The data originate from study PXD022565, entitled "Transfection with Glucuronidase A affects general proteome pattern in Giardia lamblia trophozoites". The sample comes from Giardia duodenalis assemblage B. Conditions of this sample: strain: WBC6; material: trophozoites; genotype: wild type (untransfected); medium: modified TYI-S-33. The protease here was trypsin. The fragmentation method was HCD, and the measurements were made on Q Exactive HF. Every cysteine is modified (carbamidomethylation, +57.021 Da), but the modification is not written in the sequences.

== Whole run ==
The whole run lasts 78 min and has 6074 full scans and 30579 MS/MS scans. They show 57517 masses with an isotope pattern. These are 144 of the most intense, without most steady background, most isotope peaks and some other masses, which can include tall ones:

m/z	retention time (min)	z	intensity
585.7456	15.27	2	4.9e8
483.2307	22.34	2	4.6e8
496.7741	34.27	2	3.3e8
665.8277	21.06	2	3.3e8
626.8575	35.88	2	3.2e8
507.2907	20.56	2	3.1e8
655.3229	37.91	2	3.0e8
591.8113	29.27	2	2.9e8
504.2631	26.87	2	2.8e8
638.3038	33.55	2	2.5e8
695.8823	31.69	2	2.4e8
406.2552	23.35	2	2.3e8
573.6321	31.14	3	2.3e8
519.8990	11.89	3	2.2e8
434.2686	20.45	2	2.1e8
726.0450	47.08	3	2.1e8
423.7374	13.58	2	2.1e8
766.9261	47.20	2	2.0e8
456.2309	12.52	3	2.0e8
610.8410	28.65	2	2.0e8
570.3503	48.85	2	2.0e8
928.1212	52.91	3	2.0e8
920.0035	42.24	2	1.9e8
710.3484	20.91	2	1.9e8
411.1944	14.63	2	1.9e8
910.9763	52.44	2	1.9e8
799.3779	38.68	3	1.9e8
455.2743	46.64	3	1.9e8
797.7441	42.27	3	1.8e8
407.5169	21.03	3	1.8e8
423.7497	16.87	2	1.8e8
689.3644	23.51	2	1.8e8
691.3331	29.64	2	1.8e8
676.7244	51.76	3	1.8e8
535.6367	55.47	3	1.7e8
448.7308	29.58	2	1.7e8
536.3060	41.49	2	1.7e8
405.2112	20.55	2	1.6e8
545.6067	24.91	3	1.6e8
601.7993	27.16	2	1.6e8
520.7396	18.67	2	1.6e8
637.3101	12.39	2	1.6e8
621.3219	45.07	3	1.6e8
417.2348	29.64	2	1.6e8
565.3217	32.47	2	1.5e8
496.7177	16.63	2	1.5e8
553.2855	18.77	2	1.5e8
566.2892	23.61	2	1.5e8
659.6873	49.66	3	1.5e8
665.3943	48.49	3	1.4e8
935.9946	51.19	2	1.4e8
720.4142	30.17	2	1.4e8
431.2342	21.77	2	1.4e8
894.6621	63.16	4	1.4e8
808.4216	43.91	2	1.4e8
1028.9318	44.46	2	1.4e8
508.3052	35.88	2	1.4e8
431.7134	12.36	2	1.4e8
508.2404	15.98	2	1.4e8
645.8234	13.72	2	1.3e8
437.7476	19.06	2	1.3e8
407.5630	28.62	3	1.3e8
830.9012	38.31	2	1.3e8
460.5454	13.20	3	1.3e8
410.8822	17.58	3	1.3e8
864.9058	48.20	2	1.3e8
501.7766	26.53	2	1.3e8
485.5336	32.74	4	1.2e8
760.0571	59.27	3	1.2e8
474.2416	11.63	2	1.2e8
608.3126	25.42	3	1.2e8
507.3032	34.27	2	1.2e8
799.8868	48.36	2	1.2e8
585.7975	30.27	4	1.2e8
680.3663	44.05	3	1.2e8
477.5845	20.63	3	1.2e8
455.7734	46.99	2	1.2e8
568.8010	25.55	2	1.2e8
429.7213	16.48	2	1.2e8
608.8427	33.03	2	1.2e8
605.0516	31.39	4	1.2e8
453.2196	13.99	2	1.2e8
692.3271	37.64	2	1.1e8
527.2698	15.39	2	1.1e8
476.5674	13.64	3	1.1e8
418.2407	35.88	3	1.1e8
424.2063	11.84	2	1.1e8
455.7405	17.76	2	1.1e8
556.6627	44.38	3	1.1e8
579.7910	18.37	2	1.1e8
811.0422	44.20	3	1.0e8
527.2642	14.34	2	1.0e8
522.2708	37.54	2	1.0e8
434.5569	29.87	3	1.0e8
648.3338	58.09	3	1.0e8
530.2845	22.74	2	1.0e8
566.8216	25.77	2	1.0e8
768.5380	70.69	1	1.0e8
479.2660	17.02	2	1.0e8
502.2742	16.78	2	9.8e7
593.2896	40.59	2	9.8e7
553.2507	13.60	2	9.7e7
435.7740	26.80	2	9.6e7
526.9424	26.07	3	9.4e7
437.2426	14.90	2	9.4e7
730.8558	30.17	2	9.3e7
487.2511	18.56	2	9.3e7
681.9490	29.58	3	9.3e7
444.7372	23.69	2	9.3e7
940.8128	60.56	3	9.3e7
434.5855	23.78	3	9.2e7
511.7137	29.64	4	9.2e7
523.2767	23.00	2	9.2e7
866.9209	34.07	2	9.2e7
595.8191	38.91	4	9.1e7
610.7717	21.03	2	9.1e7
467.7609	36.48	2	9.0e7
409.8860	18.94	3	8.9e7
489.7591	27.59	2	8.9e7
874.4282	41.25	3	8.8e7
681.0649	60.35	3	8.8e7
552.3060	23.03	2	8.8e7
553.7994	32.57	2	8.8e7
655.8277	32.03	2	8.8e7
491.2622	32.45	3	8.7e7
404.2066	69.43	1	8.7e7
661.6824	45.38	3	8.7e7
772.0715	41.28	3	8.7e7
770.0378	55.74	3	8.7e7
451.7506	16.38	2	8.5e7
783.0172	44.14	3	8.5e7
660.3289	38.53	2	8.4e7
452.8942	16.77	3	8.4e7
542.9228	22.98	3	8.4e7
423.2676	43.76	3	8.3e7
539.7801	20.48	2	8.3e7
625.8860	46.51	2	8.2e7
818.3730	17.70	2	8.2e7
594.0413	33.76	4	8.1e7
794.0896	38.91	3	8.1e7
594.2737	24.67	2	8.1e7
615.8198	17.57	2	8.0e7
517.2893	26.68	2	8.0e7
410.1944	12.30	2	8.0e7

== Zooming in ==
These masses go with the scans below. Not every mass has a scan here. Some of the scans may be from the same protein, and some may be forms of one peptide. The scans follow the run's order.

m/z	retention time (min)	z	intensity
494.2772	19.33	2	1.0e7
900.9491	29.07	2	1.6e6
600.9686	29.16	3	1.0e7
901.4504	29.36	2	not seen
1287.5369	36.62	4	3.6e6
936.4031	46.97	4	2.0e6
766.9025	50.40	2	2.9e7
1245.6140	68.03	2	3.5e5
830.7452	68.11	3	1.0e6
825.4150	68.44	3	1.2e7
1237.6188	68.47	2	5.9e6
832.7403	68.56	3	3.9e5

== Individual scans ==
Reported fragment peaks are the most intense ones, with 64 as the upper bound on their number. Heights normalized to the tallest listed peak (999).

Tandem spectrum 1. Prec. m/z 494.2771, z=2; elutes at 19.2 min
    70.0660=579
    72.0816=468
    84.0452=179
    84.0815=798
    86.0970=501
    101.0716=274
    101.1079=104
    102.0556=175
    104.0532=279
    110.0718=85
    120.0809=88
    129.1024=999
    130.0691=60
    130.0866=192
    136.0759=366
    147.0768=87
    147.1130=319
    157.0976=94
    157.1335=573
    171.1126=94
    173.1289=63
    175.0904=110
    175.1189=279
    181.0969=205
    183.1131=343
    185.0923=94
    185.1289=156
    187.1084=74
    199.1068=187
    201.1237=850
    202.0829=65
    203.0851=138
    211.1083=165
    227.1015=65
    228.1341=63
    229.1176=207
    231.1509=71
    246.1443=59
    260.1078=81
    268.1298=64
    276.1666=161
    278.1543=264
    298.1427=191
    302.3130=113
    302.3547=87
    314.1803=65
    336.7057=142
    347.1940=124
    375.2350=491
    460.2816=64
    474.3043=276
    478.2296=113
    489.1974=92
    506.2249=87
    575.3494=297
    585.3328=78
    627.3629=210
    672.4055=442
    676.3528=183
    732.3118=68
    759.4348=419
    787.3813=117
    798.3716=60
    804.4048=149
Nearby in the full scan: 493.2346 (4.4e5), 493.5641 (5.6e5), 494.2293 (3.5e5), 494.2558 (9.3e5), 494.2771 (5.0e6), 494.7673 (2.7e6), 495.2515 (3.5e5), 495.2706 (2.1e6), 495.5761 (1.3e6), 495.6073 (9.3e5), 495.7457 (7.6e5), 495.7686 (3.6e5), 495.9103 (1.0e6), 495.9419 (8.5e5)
Identified fragments:
| m/z | ion |
|---|---|
| 175.1189 | y1 +R |
| 276.1666 | y2 +T |
| 375.2350 | y3 +V |
| 474.3043 | y4 +V |
| 575.3494 | y5 +T |
| 672.4055 | y6 +P |
| 336.7057 | y6++ |
| 759.4348 | y7 +S |
| 229.1176 | b2 +EV |
| 211.1083 | b2-H2O |
| 298.1427 | b3-H2O |
| 102.0556 | a1 |
| 201.1237 | a2 |
| 70.0660 | imm(P) |
| 72.0816 | imm(V) |
| 84.0452 | imm(E-H2O) |
Ranked matches:
1. EVSPTVVTR 99%

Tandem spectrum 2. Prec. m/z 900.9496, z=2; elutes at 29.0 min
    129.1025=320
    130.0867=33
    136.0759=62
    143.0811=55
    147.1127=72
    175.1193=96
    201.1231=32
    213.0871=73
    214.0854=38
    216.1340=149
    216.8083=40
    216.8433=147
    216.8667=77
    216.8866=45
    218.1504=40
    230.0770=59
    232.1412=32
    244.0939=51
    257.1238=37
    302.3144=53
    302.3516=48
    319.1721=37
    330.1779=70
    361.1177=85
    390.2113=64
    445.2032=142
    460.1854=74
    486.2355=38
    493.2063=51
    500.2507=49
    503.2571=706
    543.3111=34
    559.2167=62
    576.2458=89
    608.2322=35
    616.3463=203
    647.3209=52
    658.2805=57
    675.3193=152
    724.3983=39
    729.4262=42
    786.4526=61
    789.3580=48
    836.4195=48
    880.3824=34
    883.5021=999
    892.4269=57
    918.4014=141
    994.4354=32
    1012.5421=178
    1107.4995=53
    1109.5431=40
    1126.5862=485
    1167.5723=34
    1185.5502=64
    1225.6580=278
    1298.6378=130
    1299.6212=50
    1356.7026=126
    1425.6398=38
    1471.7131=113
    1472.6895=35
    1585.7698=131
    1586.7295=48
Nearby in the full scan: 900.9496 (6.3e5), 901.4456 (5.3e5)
Identified fragments:
| m/z | ion |
|---|---|
| 175.1193 | y1 +R |
| 232.1412 | y2 +G |
| 319.1721 | y3 +S |
| 503.2571 | y5 +PS |
| 616.3463 | y6 +L |
| 729.4262 | y7 +L |
| 786.4526 | y8 +G |
| 883.5021 | y9 +P |
| 1012.5421 | y10 +E |
| 1126.5862 | y11 +N |
| 1225.6580 | y12 +V |
| 1356.7026 | y13 +M |
| 1471.7131 | y14 +D |
| 1585.7698 | y15 +N |
| 216.1340 | b2 +SK |
| 330.1779 | b3 +N |
| 445.2032 | b4 +D |
| 576.2458 | b5 +M |
| 675.3193 | b6 +V |
| 789.3580 | b7 +N |
| 918.4014 | b8 +E |
| 1185.5502 | b11 +PGL |
| 1298.6378 | b12 +L |
| 486.2355 | y5-NH3 |
| 559.2167 | b5-NH3 |
| 658.2805 | b6-NH3 |
| 647.3209 | a6 |
| 892.4269 | parent-NH3++ |
| 230.0770 | ND internal |
| 244.0939 | NE internal |
| 361.1177 | NDM internal |
| 460.1854 | NDMV internal |
Ranked matches:
1. SKNDMVNEPGLLPSSGR 99%

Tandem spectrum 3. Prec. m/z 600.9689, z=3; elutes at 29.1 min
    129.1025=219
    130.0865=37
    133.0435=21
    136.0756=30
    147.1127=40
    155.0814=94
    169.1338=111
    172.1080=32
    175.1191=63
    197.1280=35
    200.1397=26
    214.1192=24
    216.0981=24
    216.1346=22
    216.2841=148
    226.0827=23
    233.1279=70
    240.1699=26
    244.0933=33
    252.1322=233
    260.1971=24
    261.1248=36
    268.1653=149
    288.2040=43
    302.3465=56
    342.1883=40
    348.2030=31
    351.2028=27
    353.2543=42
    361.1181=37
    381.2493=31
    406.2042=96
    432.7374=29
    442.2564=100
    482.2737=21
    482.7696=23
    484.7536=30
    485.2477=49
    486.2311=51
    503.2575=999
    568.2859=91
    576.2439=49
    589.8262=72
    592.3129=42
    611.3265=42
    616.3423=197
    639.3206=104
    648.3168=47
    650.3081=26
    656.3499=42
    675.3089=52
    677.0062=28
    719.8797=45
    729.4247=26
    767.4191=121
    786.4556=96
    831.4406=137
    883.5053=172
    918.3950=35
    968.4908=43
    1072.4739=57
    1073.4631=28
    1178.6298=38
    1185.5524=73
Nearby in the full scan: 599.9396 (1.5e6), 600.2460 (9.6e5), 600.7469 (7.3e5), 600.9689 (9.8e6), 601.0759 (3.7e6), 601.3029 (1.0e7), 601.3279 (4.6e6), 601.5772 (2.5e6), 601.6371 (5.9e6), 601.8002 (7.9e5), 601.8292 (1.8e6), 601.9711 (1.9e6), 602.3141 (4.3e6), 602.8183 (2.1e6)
Same neutral mass as scan 2, at another charge and at about the same time. Recurring here: that scan's b8, b11, y1, y5, y6, y7, y8 and y9.
Identified fragments:
| m/z | ion |
|---|---|
| 175.1191 | y1 +R |
| 406.2042 | y4 +SSG |
| 503.2575 | y5 +P |
| 252.1322 | y5++ |
| 616.3423 | y6 +L |
| 729.4247 | y7 +L |
| 786.4556 | y8 +G |
| 883.5053 | y9 +P |
| 442.2564 | y9++ |
| 216.1346 | b2 +SK |
| 576.2439 | b5 +NDM |
| 675.3089 | b6 +V |
| 918.3950 | b8 +NE |
| 1072.4739 | b10 +PG |
| 1185.5524 | b11 +L |
| 485.2477 | y5-H2O |
| 486.2311 | y5-NH3 |
| 155.0814 | PG internal |
| 214.1192 | VN internal |
| 216.0981 | NE-CO internal |
| 226.0827 | NE-H2O internal |
| 244.0933 | NE internal |
| 268.1653 | PGL internal |
| 361.1181 | NDM internal |
| 381.2493 | PGLL internal |
Ranked matches:
1. SKNDMVNEPGLLPSSGR 99%
Likely also present: ARNPEAKPVPYPIHPSNCIIK, 4+, precursor 601.08. Ions: y1 147.1127, y2 260.1971, b3 342.1883, b5 568.2859, b6 639.3206, b7 767.4191, y7 831.4406, y10 1178.6298

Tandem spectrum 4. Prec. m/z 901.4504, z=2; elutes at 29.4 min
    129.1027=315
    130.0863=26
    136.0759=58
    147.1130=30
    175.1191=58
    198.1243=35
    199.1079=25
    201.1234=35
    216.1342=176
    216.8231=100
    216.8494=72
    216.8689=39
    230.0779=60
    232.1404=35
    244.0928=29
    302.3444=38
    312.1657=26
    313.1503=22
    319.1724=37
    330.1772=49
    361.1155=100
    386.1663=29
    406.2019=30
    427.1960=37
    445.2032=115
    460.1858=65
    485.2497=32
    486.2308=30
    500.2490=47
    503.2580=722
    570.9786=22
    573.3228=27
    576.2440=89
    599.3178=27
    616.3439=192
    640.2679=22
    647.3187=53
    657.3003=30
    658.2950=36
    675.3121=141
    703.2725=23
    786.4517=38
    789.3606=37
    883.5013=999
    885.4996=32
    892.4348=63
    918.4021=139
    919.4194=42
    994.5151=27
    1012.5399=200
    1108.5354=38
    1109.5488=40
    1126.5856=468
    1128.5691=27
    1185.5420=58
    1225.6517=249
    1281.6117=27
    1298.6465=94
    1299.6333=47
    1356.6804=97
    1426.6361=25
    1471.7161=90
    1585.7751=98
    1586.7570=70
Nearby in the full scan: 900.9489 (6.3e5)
Identified fragments:
| m/z | ion |
|---|---|
| 175.1191 | y1 +R |
| 232.1404 | y2 +G |
| 319.1724 | y3 +S |
| 406.2019 | y4 +S |
| 503.2580 | y5 +P |
| 616.3439 | y6 +L |
| 786.4517 | y8 +GL |
| 883.5013 | y9 +P |
| 1012.5399 | y10 +E |
| 1126.5856 | y11 +N |
| 1225.6517 | y12 +V |
| 1356.6804 | y13 +M |
| 1471.7161 | y14 +D |
| 1585.7751 | y15 +N |
| 216.1342 | b2 +SK |
| 330.1772 | b3 +N |
| 445.2032 | b4 +D |
| 576.2440 | b5 +M |
| 675.3121 | b6 +V |
| 789.3606 | b7 +N |
| 918.4021 | b8 +E |
| 1185.5420 | b11 +PGL |
| 1298.6465 | b12 +L |
| 485.2497 | y5-H2O |
| 486.2308 | y5-NH3 |
| 599.3178 | y6-NH3 |
| 1109.5488 | y11-NH3 |
| 198.1243 | b2-H2O |
| 199.1079 | b2-NH3 |
| 312.1657 | b3-H2O |
| 313.1503 | b3-NH3 |
| 427.1960 | b4-H2O |
| 657.3003 | b6-H2O |
| 658.2950 | b6-NH3 |
| 1281.6117 | b12-NH3 |
| 647.3187 | a6 |
| 892.4348 | parent-NH3++ |
| 230.0779 | ND internal |
| 244.0928 | NE internal |
| 361.1155 | NDM internal |
| 460.1858 | NDMV internal |
Ranked matches:
1. SKNDMVNEPGLLPSSGR picked at isotope +1 99%

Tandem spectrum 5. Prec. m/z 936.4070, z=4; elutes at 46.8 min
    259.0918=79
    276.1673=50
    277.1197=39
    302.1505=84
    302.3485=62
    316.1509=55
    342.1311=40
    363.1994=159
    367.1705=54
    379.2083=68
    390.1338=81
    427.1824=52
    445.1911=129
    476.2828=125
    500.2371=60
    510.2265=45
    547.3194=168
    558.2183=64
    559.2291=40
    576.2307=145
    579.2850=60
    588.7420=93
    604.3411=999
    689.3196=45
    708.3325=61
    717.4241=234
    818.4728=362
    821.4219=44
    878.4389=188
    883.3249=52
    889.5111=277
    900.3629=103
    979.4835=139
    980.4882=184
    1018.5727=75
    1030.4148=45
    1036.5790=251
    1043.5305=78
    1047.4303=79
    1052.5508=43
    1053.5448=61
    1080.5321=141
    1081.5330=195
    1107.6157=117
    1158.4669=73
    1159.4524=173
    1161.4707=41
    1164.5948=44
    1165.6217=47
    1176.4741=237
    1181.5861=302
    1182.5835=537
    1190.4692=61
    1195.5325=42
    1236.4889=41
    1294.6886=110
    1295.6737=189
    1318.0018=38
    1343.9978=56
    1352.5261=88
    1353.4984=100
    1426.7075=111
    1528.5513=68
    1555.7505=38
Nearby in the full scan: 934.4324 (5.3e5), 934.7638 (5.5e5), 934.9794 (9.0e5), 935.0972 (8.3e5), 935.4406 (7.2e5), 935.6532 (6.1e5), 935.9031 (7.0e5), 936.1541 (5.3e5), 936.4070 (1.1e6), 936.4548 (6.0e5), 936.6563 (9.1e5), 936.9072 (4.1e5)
Identified fragments:
| m/z | ion |
|---|---|
| 276.1673 | y2 +TR |
| 363.1994 | y3 +S |
| 476.2828 | y4 +L |
| 547.3194 | y5 +A |
| 604.3411 | y6 +G |
| 717.4241 | y7 +L |
| 818.4728 | y8 +T |
| 889.5111 | y9 +A |
| 1036.5790 | y10 +F |
| 1107.6157 | y11 +A |
| 367.1705 | b3 +QTH |
| 900.3629 | b7 |
| 1047.4303 | b8 +F |
| 1176.4741 | b9 +E |
| 588.7420 | b9++ |
| 1352.5261 | b21++ |
| 1018.5727 | y10-H2O |
| 1030.4148 | b8-NH3 |
| 1158.4669 | b9-H2O |
| 1159.4524 | b9-NH3 |
| 1343.9978 | b21-NH3++ |
| 277.1197 | FE internal |
| 342.1311 | PED internal |
Ranked matches:
1. QTHPECFFEPEDQKECSCCYAFATLGALSTR picked at isotope +3 90%

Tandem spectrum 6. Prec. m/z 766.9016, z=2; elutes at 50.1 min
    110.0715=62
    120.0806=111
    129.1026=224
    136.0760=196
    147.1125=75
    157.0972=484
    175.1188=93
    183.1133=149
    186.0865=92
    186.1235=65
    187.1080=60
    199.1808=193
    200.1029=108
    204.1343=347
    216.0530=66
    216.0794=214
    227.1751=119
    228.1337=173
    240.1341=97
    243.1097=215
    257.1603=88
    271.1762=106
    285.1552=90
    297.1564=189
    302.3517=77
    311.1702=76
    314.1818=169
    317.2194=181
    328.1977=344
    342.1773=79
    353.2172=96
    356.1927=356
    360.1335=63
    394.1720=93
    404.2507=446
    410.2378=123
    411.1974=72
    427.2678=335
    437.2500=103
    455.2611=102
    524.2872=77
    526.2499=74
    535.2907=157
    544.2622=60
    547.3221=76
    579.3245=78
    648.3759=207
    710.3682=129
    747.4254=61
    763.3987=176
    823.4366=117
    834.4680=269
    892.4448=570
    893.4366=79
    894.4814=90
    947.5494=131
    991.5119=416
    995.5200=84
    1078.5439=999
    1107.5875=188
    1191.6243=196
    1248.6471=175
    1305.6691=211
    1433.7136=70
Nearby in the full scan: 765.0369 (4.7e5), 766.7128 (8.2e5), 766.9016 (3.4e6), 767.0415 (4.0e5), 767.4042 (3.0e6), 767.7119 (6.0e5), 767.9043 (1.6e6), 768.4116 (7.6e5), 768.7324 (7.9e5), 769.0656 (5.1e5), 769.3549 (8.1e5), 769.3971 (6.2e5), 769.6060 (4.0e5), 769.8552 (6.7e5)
Identified fragments:
| m/z | ion |
|---|---|
| 147.1125 | y1 +K |
| 204.1343 | y2 +G |
| 317.2194 | y3 +L |
| 404.2507 | y4 +S |
| 535.2907 | y5 +M |
| 648.3759 | y6 +L |
| 763.3987 | y7 +D |
| 892.4448 | y8 +E |
| 991.5119 | y9 +V |
| 1078.5439 | y10 +S |
| 1191.6243 | y11 +L |
| 1248.6471 | y12 +G |
| 1305.6691 | y13 +G |
| 157.0972 | b2 +VG |
| 228.1337 | b3 +A |
| 285.1552 | b4 +G |
| 342.1773 | b5 +G |
| 455.2611 | b6 +L |
| 186.1235 | y2-H2O |
| 187.1080 | y2-NH3 |
| 437.2500 | b6-H2O |
| 524.2872 | b7-H2O |
| 129.1026 | a2 |
| 257.1603 | a4 |
| 314.1818 | a5 |
| 427.2678 | a6 |
| 186.0865 | GAG internal |
| 243.1097 | GAGG internal |
Ranked matches:
1. VGAGGLSVEDLMSLGK 99%
Likely also present: LIAQCISSITASLR, 2+, precursor 766.93. Ions: y1 175.1188, b2 227.1751, y5 547.3221, y8 834.4680, y9 947.5494, y10 1107.5875

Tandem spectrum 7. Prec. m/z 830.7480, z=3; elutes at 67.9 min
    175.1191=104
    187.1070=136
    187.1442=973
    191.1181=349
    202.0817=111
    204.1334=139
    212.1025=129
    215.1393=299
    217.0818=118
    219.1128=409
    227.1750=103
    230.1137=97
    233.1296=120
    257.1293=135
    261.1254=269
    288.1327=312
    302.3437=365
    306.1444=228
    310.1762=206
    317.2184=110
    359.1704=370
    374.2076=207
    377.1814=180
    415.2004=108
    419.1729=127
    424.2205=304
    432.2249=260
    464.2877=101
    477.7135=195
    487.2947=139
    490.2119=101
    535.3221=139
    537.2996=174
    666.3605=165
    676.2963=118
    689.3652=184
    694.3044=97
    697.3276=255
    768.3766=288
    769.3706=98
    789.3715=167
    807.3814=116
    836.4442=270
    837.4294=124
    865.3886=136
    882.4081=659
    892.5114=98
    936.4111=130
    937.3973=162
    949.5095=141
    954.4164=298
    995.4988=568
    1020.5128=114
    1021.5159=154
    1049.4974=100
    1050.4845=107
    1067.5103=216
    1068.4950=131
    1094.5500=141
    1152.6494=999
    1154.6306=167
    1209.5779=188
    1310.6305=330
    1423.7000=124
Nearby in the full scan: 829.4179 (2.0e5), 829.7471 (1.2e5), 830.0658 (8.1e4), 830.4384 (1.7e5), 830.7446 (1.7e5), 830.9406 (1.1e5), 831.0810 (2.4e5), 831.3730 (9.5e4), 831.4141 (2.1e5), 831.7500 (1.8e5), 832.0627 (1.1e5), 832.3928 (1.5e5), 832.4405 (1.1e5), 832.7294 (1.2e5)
Identified fragments:
| m/z | ion |
|---|---|
| 310.1762 | y2 +YK |
| 424.2205 | y3 +N |
| 537.2996 | y4 +I |
| 697.3276 | y5 +C |
| 768.3766 | y6 +A |
| 882.4081 | y7 +N |
| 995.4988 | y8 +L |
| 1094.5500 | y9 +V |
| 1209.5779 | y10 +D |
| 1310.6305 | y11 +T |
| 1423.7000 | y12 +L |
| 215.1393 | b2 +TL |
| 694.3044 | b6 |
| 807.3814 | b7 +L |
| 954.4164 | b8 +M[+15.9949] |
| 1067.5103 | b9 +I |
| 865.3886 | y7-NH3 |
| 676.2963 | b6-H2O |
| 789.3715 | b7-H2O |
| 936.4111 | b8-H2O |
| 937.3973 | b8-NH3 |
| 1049.4974 | b9-H2O |
| 1050.4845 | b9-NH3 |
| 187.1442 | a2 |
| 202.0817 | NS internal |
| 217.0818 | TD internal |
| 227.1750 | IL internal |
| 233.1296 | LM[+15.9949]-CO internal |
| 261.1254 | LM[+15.9949] internal |
| 374.2076 | LM[+15.9949]I internal |
| 487.2947 | LM[+15.9949]IL internal |
Ranked matches:
1. TLNSDYLM[+15.9949]ILTDVLNACINYK 99%

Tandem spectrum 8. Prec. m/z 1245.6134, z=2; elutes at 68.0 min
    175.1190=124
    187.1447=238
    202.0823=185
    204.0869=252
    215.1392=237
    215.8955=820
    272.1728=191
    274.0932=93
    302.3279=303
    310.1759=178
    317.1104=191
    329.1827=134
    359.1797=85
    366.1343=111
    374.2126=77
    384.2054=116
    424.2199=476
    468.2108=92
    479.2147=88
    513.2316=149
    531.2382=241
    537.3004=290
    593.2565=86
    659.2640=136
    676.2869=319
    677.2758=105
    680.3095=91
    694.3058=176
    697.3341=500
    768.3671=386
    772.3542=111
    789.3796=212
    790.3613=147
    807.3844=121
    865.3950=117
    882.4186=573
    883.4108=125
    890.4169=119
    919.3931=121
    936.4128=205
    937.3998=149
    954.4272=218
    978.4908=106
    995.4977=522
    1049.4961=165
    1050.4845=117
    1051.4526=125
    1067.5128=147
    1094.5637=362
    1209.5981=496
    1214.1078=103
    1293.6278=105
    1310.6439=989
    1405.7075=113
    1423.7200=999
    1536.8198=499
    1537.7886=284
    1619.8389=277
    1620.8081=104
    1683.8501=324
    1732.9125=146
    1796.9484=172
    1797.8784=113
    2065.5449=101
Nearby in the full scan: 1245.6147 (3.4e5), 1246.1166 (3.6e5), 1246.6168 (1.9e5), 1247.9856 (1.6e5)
Same neutral mass as scan 7, in a different charge state and at about the same time. Shared peaks include scan 7's y5, y6, y7, y8, y9, y10, y11 and y12.
Identified fragments:
| m/z | ion |
|---|---|
| 310.1759 | y2 +YK |
| 424.2199 | y3 +N |
| 537.3004 | y4 +I |
| 697.3341 | y5 +C |
| 768.3671 | y6 +A |
| 882.4186 | y7 +N |
| 995.4977 | y8 +L |
| 1094.5637 | y9 +V |
| 1209.5981 | y10 +D |
| 1310.6439 | y11 +T |
| 1423.7200 | y12 +L |
| 1536.8198 | y13 +I |
| 1683.8501 | y14 +M[+15.9949] |
| 1796.9484 | y15 +L |
| 215.1392 | b2 +TL |
| 329.1827 | b3 +N |
| 531.2382 | b5 +SD |
| 694.3058 | b6 +Y |
| 807.3844 | b7 +L |
| 954.4272 | b8 +M[+15.9949] |
| 1067.5128 | b9 +I |
| 680.3095 | y5-NH3 |
| 865.3950 | y7-NH3 |
| 1293.6278 | y11-NH3 |
| 1405.7075 | y12-H2O |
| 1619.8389 | y14-CH4SO |
| 513.2316 | b5-H2O |
| 676.2869 | b6-H2O |
| 677.2758 | b6-NH3 |
| 789.3796 | b7-H2O |
| 790.3613 | b7-NH3 |
| 936.4128 | b8-H2O |
| 937.3998 | b8-NH3 |
| 1049.4961 | b9-H2O |
| 1050.4845 | b9-NH3 |
| 187.1447 | a2 |
| 202.0823 | NS internal |
| 317.1104 | NSD internal |
| 374.2126 | LM[+15.9949]I internal |
| 479.2147 | SDYL internal |
Ranked matches:
1. TLNSDYLM[+15.9949]ILTDVLNACINYK 99%

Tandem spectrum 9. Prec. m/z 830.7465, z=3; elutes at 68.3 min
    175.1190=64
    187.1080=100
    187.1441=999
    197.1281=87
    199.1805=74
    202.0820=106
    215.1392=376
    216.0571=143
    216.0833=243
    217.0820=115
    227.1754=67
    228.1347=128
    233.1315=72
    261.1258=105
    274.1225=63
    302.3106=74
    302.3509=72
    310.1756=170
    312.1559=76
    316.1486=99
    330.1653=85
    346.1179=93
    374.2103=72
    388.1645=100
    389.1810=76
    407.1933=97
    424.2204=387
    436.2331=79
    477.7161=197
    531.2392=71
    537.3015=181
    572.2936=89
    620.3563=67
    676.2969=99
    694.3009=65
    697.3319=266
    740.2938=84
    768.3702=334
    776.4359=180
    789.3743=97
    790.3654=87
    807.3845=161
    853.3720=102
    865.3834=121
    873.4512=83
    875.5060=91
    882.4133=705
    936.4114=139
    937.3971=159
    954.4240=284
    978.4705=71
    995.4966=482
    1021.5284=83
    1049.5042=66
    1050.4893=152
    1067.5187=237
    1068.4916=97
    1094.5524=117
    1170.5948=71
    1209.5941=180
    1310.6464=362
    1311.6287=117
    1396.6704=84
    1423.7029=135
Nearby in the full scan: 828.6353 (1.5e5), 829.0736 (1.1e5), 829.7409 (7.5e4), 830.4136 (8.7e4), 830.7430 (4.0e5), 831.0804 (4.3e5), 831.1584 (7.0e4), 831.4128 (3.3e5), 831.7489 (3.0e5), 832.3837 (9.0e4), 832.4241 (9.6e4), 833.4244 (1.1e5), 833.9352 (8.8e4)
Same precursor as scan 7 and at about the same time. Shared peaks include that scan's y4, y5, y6, y7, y8, y9, y10 and y11.
Identified fragments:
| m/z | ion |
|---|---|
| 310.1756 | y2 +YK |
| 424.2204 | y3 +N |
| 537.3015 | y4 +I |
| 697.3319 | y5 +C |
| 768.3702 | y6 +A |
| 882.4133 | y7 +N |
| 995.4966 | y8 +L |
| 1094.5524 | y9 +V |
| 1209.5941 | y10 +D |
| 1310.6464 | y11 +T |
| 215.1392 | b2 +TL |
| 531.2392 | b5 +NSD |
| 694.3009 | b6 +Y |
| 807.3845 | b7 +L |
| 954.4240 | b8 +M[+15.9949] |
| 1067.5187 | b9 +I |
| 1396.6704 | b12 +LTD |
| 407.1933 | y3-NH3 |
| 865.3834 | y7-NH3 |
| 978.4705 | y8-NH3 |
| 197.1281 | b2-H2O |
| 312.1559 | b3-NH3 |
| 676.2969 | b6-H2O |
| 789.3743 | b7-H2O |
| 790.3654 | b7-NH3 |
| 936.4114 | b8-H2O |
| 937.3971 | b8-NH3 |
| 1049.5042 | b9-H2O |
| 1050.4893 | b9-NH3 |
| 187.1441 | a2 |
| 199.1805 | IL-CO internal |
| 202.0820 | NS internal |
| 217.0820 | TD internal |
| 227.1754 | IL internal |
| 228.1347 | LN internal |
| 233.1315 | LM[+15.9949]-CO internal |
| 261.1258 | LM[+15.9949] internal |
| 274.1225 | CI internal |
| 316.1486 | TDV internal |
| 330.1653 | LTD internal |
| 346.1179 | NAC internal |
| 374.2103 | LM[+15.9949]I internal |
| 388.1645 | CIN internal |
Ranked matches:
1. TLNSDYLM[+15.9949]ILTDVLNACINYK 99%

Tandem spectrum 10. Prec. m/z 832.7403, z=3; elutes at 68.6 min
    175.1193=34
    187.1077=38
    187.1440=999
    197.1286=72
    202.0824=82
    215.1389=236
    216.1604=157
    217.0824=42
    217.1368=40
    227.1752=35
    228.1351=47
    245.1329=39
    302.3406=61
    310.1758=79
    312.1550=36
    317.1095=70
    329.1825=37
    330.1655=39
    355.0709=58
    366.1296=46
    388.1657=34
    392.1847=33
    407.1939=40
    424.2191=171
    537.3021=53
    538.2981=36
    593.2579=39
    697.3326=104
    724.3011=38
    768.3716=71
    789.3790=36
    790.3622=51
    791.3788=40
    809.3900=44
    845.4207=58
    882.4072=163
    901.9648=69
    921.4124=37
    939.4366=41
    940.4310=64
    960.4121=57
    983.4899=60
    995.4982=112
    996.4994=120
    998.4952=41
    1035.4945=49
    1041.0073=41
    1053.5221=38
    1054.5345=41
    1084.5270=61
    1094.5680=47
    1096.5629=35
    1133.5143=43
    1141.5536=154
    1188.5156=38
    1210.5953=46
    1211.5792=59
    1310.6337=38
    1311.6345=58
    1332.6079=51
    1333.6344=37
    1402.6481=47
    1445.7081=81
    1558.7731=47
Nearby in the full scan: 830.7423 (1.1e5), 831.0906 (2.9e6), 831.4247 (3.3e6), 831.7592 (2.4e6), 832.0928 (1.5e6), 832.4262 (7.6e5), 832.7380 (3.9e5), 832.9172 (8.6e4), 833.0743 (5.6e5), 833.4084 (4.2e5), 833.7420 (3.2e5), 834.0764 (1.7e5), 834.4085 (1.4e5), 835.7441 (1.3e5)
Compared with scan 7, this peptide measures about 5.98 Da heavier. The peaks in common include that scan's y2, y3, y4, y5, y6, y7, y8 and y9.
Identified fragments:
| m/z | ion |
|---|---|
| 310.1758 | y2 +YK |
| 424.2191 | y3 +N |
| 537.3021 | y4 +I |
| 697.3326 | y5 +C |
| 768.3716 | y6 +A |
| 882.4072 | y7 +N |
| 995.4982 | y8 +L |
| 1094.5680 | y9 +V |
| 1445.7081 | y12 +LTD[+21.9819] |
| 845.4207 | y14++ +MI |
| 901.9648 | y15++ +L |
| 983.4899 | y16++ +Y |
| 1041.0073 | y17++ +D |
| 1084.5270 | y18++ +S |
| 1141.5536 | y19++ +N |
| 215.1389 | b2 +TL |
| 329.1825 | b3 +N |
| 1402.6481 | b12 |
| 407.1939 | y3-NH3 |
| 197.1286 | b2-H2O |
| 312.1550 | b3-NH3 |
| 789.3790 | b7-H2O |
| 790.3622 | b7-NH3 |
| 921.4124 | b8-NH3 |
| 187.1440 | a2 |
| 202.0824 | NS internal |
| 217.1368 | LM-CO internal |
| 227.1752 | IL internal |
| 228.1351 | LN internal |
| 245.1329 | LM internal |
| 317.1095 | NSD internal |
| 366.1296 | SDY internal |
| 388.1657 | CIN internal |
| 392.1847 | DYL internal |
| 996.4994 | y8 13C |
Ranked matches:
1. TLNSDYLMILTDVLNACINYK with a sodium ion in place of a proton (+21.982 Da); the site is not settled 90%

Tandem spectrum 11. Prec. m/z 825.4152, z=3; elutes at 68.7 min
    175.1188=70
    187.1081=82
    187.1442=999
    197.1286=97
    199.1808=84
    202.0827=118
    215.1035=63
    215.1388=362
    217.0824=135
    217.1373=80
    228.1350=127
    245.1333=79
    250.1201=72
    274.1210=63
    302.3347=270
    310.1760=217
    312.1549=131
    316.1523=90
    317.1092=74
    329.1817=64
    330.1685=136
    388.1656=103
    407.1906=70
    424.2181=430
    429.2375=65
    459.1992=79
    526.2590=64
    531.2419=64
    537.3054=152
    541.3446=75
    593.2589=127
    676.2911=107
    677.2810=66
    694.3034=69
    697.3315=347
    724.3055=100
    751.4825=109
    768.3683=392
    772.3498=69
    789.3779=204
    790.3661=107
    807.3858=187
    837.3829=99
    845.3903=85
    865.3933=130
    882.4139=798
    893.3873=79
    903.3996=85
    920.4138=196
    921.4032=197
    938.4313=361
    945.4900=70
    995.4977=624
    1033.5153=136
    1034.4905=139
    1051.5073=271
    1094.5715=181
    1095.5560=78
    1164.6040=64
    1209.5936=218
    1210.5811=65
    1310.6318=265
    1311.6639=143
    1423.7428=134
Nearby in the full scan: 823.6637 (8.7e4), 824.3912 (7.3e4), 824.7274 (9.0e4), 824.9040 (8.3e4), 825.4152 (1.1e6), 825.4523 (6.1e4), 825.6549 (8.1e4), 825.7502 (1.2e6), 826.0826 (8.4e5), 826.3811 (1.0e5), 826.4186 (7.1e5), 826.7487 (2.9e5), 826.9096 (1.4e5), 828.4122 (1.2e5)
Relative to scan 8, the neutral mass is about 15.99 Da lighter. Shared peaks include scan 8's y5, y6, y7, y8, y9, y10, y11 and y12. Shifted by that mass: scan 8's b8 to 938.4313, b9 to 1051.5073.
Identified fragments:
| m/z | ion |
|---|---|
| 310.1760 | y2 +YK |
| 424.2181 | y3 +N |
| 537.3054 | y4 +I |
| 697.3315 | y5 +C |
| 768.3683 | y6 +A |
| 882.4139 | y7 +N |
| 995.4977 | y8 +L |
| 1094.5715 | y9 +V |
| 1209.5936 | y10 +D |
| 1310.6318 | y11 +T |
| 1423.7428 | y12 +L |
| 215.1388 | b2 +TL |
| 329.1817 | b3 +N |
| 531.2419 | b5 +SD |
| 694.3034 | b6 +Y |
| 807.3858 | b7 +L |
| 938.4313 | b8 +M |
| 1051.5073 | b9 +I |
| 1164.6040 | b10 +L |
| 407.1906 | y3-NH3 |
| 865.3933 | y7-NH3 |
| 197.1286 | b2-H2O |
| 312.1549 | b3-NH3 |
| 676.2911 | b6-H2O |
| 677.2810 | b6-NH3 |
| 789.3779 | b7-H2O |
| 790.3661 | b7-NH3 |
| 920.4138 | b8-H2O |
| 921.4032 | b8-NH3 |
| 1033.5153 | b9-H2O |
| 1034.4905 | b9-NH3 |
| 187.1442 | a2 |
| 187.1081 | DV-CO internal |
| 202.0827 | NS internal |
| 215.1035 | DV internal |
| 217.0824 | TD internal |
| 217.1373 | LM-CO internal |
| 228.1350 | LN internal |
| 245.1333 | LM internal |
| 274.1210 | CI internal |
| 316.1523 | TDV internal |
| 317.1092 | NSD internal |
| 330.1685 | LTD internal |
| 388.1656 | CIN internal |
| 429.2375 | LTDV internal |
| 459.1992 | LNAC internal |
Ranked matches:
1. TLNSDYLMILTDVLNACINYK 99%

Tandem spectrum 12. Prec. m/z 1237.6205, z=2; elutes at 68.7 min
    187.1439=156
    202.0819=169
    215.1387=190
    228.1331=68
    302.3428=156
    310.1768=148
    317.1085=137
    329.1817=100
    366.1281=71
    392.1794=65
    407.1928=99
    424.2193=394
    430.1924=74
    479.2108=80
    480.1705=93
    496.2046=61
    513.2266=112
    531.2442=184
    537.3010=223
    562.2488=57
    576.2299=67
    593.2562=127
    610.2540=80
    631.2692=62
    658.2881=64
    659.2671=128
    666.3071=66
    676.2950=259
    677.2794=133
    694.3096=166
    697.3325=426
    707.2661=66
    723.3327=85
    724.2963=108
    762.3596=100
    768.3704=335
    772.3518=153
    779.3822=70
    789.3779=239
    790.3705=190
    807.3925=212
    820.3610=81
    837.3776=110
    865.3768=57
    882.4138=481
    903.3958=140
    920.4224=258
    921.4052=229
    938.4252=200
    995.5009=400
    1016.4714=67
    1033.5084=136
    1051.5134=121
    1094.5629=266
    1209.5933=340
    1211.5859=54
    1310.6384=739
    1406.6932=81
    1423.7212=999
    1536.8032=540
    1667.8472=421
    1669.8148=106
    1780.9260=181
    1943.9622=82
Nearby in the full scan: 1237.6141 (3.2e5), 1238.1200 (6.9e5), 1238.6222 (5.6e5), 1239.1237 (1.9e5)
Same neutral mass as scan 11, in a different charge state and at about the same time. The peaks in common include scan 11's y5, y6, y7, y8, y9, y10, y11 and y12.
Identified fragments:
| m/z | ion |
|---|---|
| 310.1768 | y2 +YK |
| 424.2193 | y3 +N |
| 537.3010 | y4 +I |
| 697.3325 | y5 +C |
| 768.3704 | y6 +A |
| 882.4138 | y7 +N |
| 995.5009 | y8 +L |
| 1094.5629 | y9 +V |
| 1209.5933 | y10 +D |
| 1310.6384 | y11 +T |
| 1423.7212 | y12 +L |
| 1536.8032 | y13 +I |
| 1667.8472 | y14 +M |
| 1780.9260 | y15 +L |
| 215.1387 | b2 +TL |
| 329.1817 | b3 +N |
| 531.2442 | b5 +SD |
| 694.3096 | b6 +Y |
| 807.3925 | b7 +L |
| 938.4252 | b8 +M |
| 1051.5134 | b9 +I |
| 407.1928 | y3-NH3 |
| 865.3768 | y7-NH3 |
| 1406.6932 | y12-NH3 |
| 513.2266 | b5-H2O |
| 676.2950 | b6-H2O |
| 677.2794 | b6-NH3 |
| 789.3779 | b7-H2O |
| 790.3705 | b7-NH3 |
| 920.4224 | b8-H2O |
| 921.4052 | b8-NH3 |
| 1033.5084 | b9-H2O |
| 187.1439 | a2 |
| 666.3071 | a6 |
| 202.0819 | NS internal |
| 228.1331 | LN internal |
| 317.1085 | NSD internal |
| 366.1281 | SDY internal |
| 392.1794 | DYL internal |
| 430.1924 | LNSD internal |
| 479.2108 | SDYL internal |
| 480.1705 | NSDY internal |
Ranked matches:
1. TLNSDYLMILTDVLNACINYK 99%

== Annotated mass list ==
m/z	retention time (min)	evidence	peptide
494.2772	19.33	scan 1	EVSPTVVTR
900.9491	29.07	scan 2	SKNDMVNEPGLLPSSGR
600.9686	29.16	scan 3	SKNDMVNEPGLLPSSGR
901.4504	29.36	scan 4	SKNDMVNEPGLLPSSGR picked at isotope +1
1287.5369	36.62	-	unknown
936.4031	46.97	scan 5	QTHPECFFEPEDQKECSCCYAFATLGALSTR picked at isotope +3
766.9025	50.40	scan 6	VGAGGLSVEDLMSLGK
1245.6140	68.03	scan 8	TLNSDYLM[+15.9949]ILTDVLNACINYK
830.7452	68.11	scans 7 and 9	TLNSDYLM[+15.9949]ILTDVLNACINYK
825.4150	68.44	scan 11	TLNSDYLMILTDVLNACINYK
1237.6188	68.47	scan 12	TLNSDYLMILTDVLNACINYK
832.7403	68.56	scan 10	TLNSDYLMILTDVLNACINYK plus a sodium ion in place of a proton (+21.982 Da), site not determined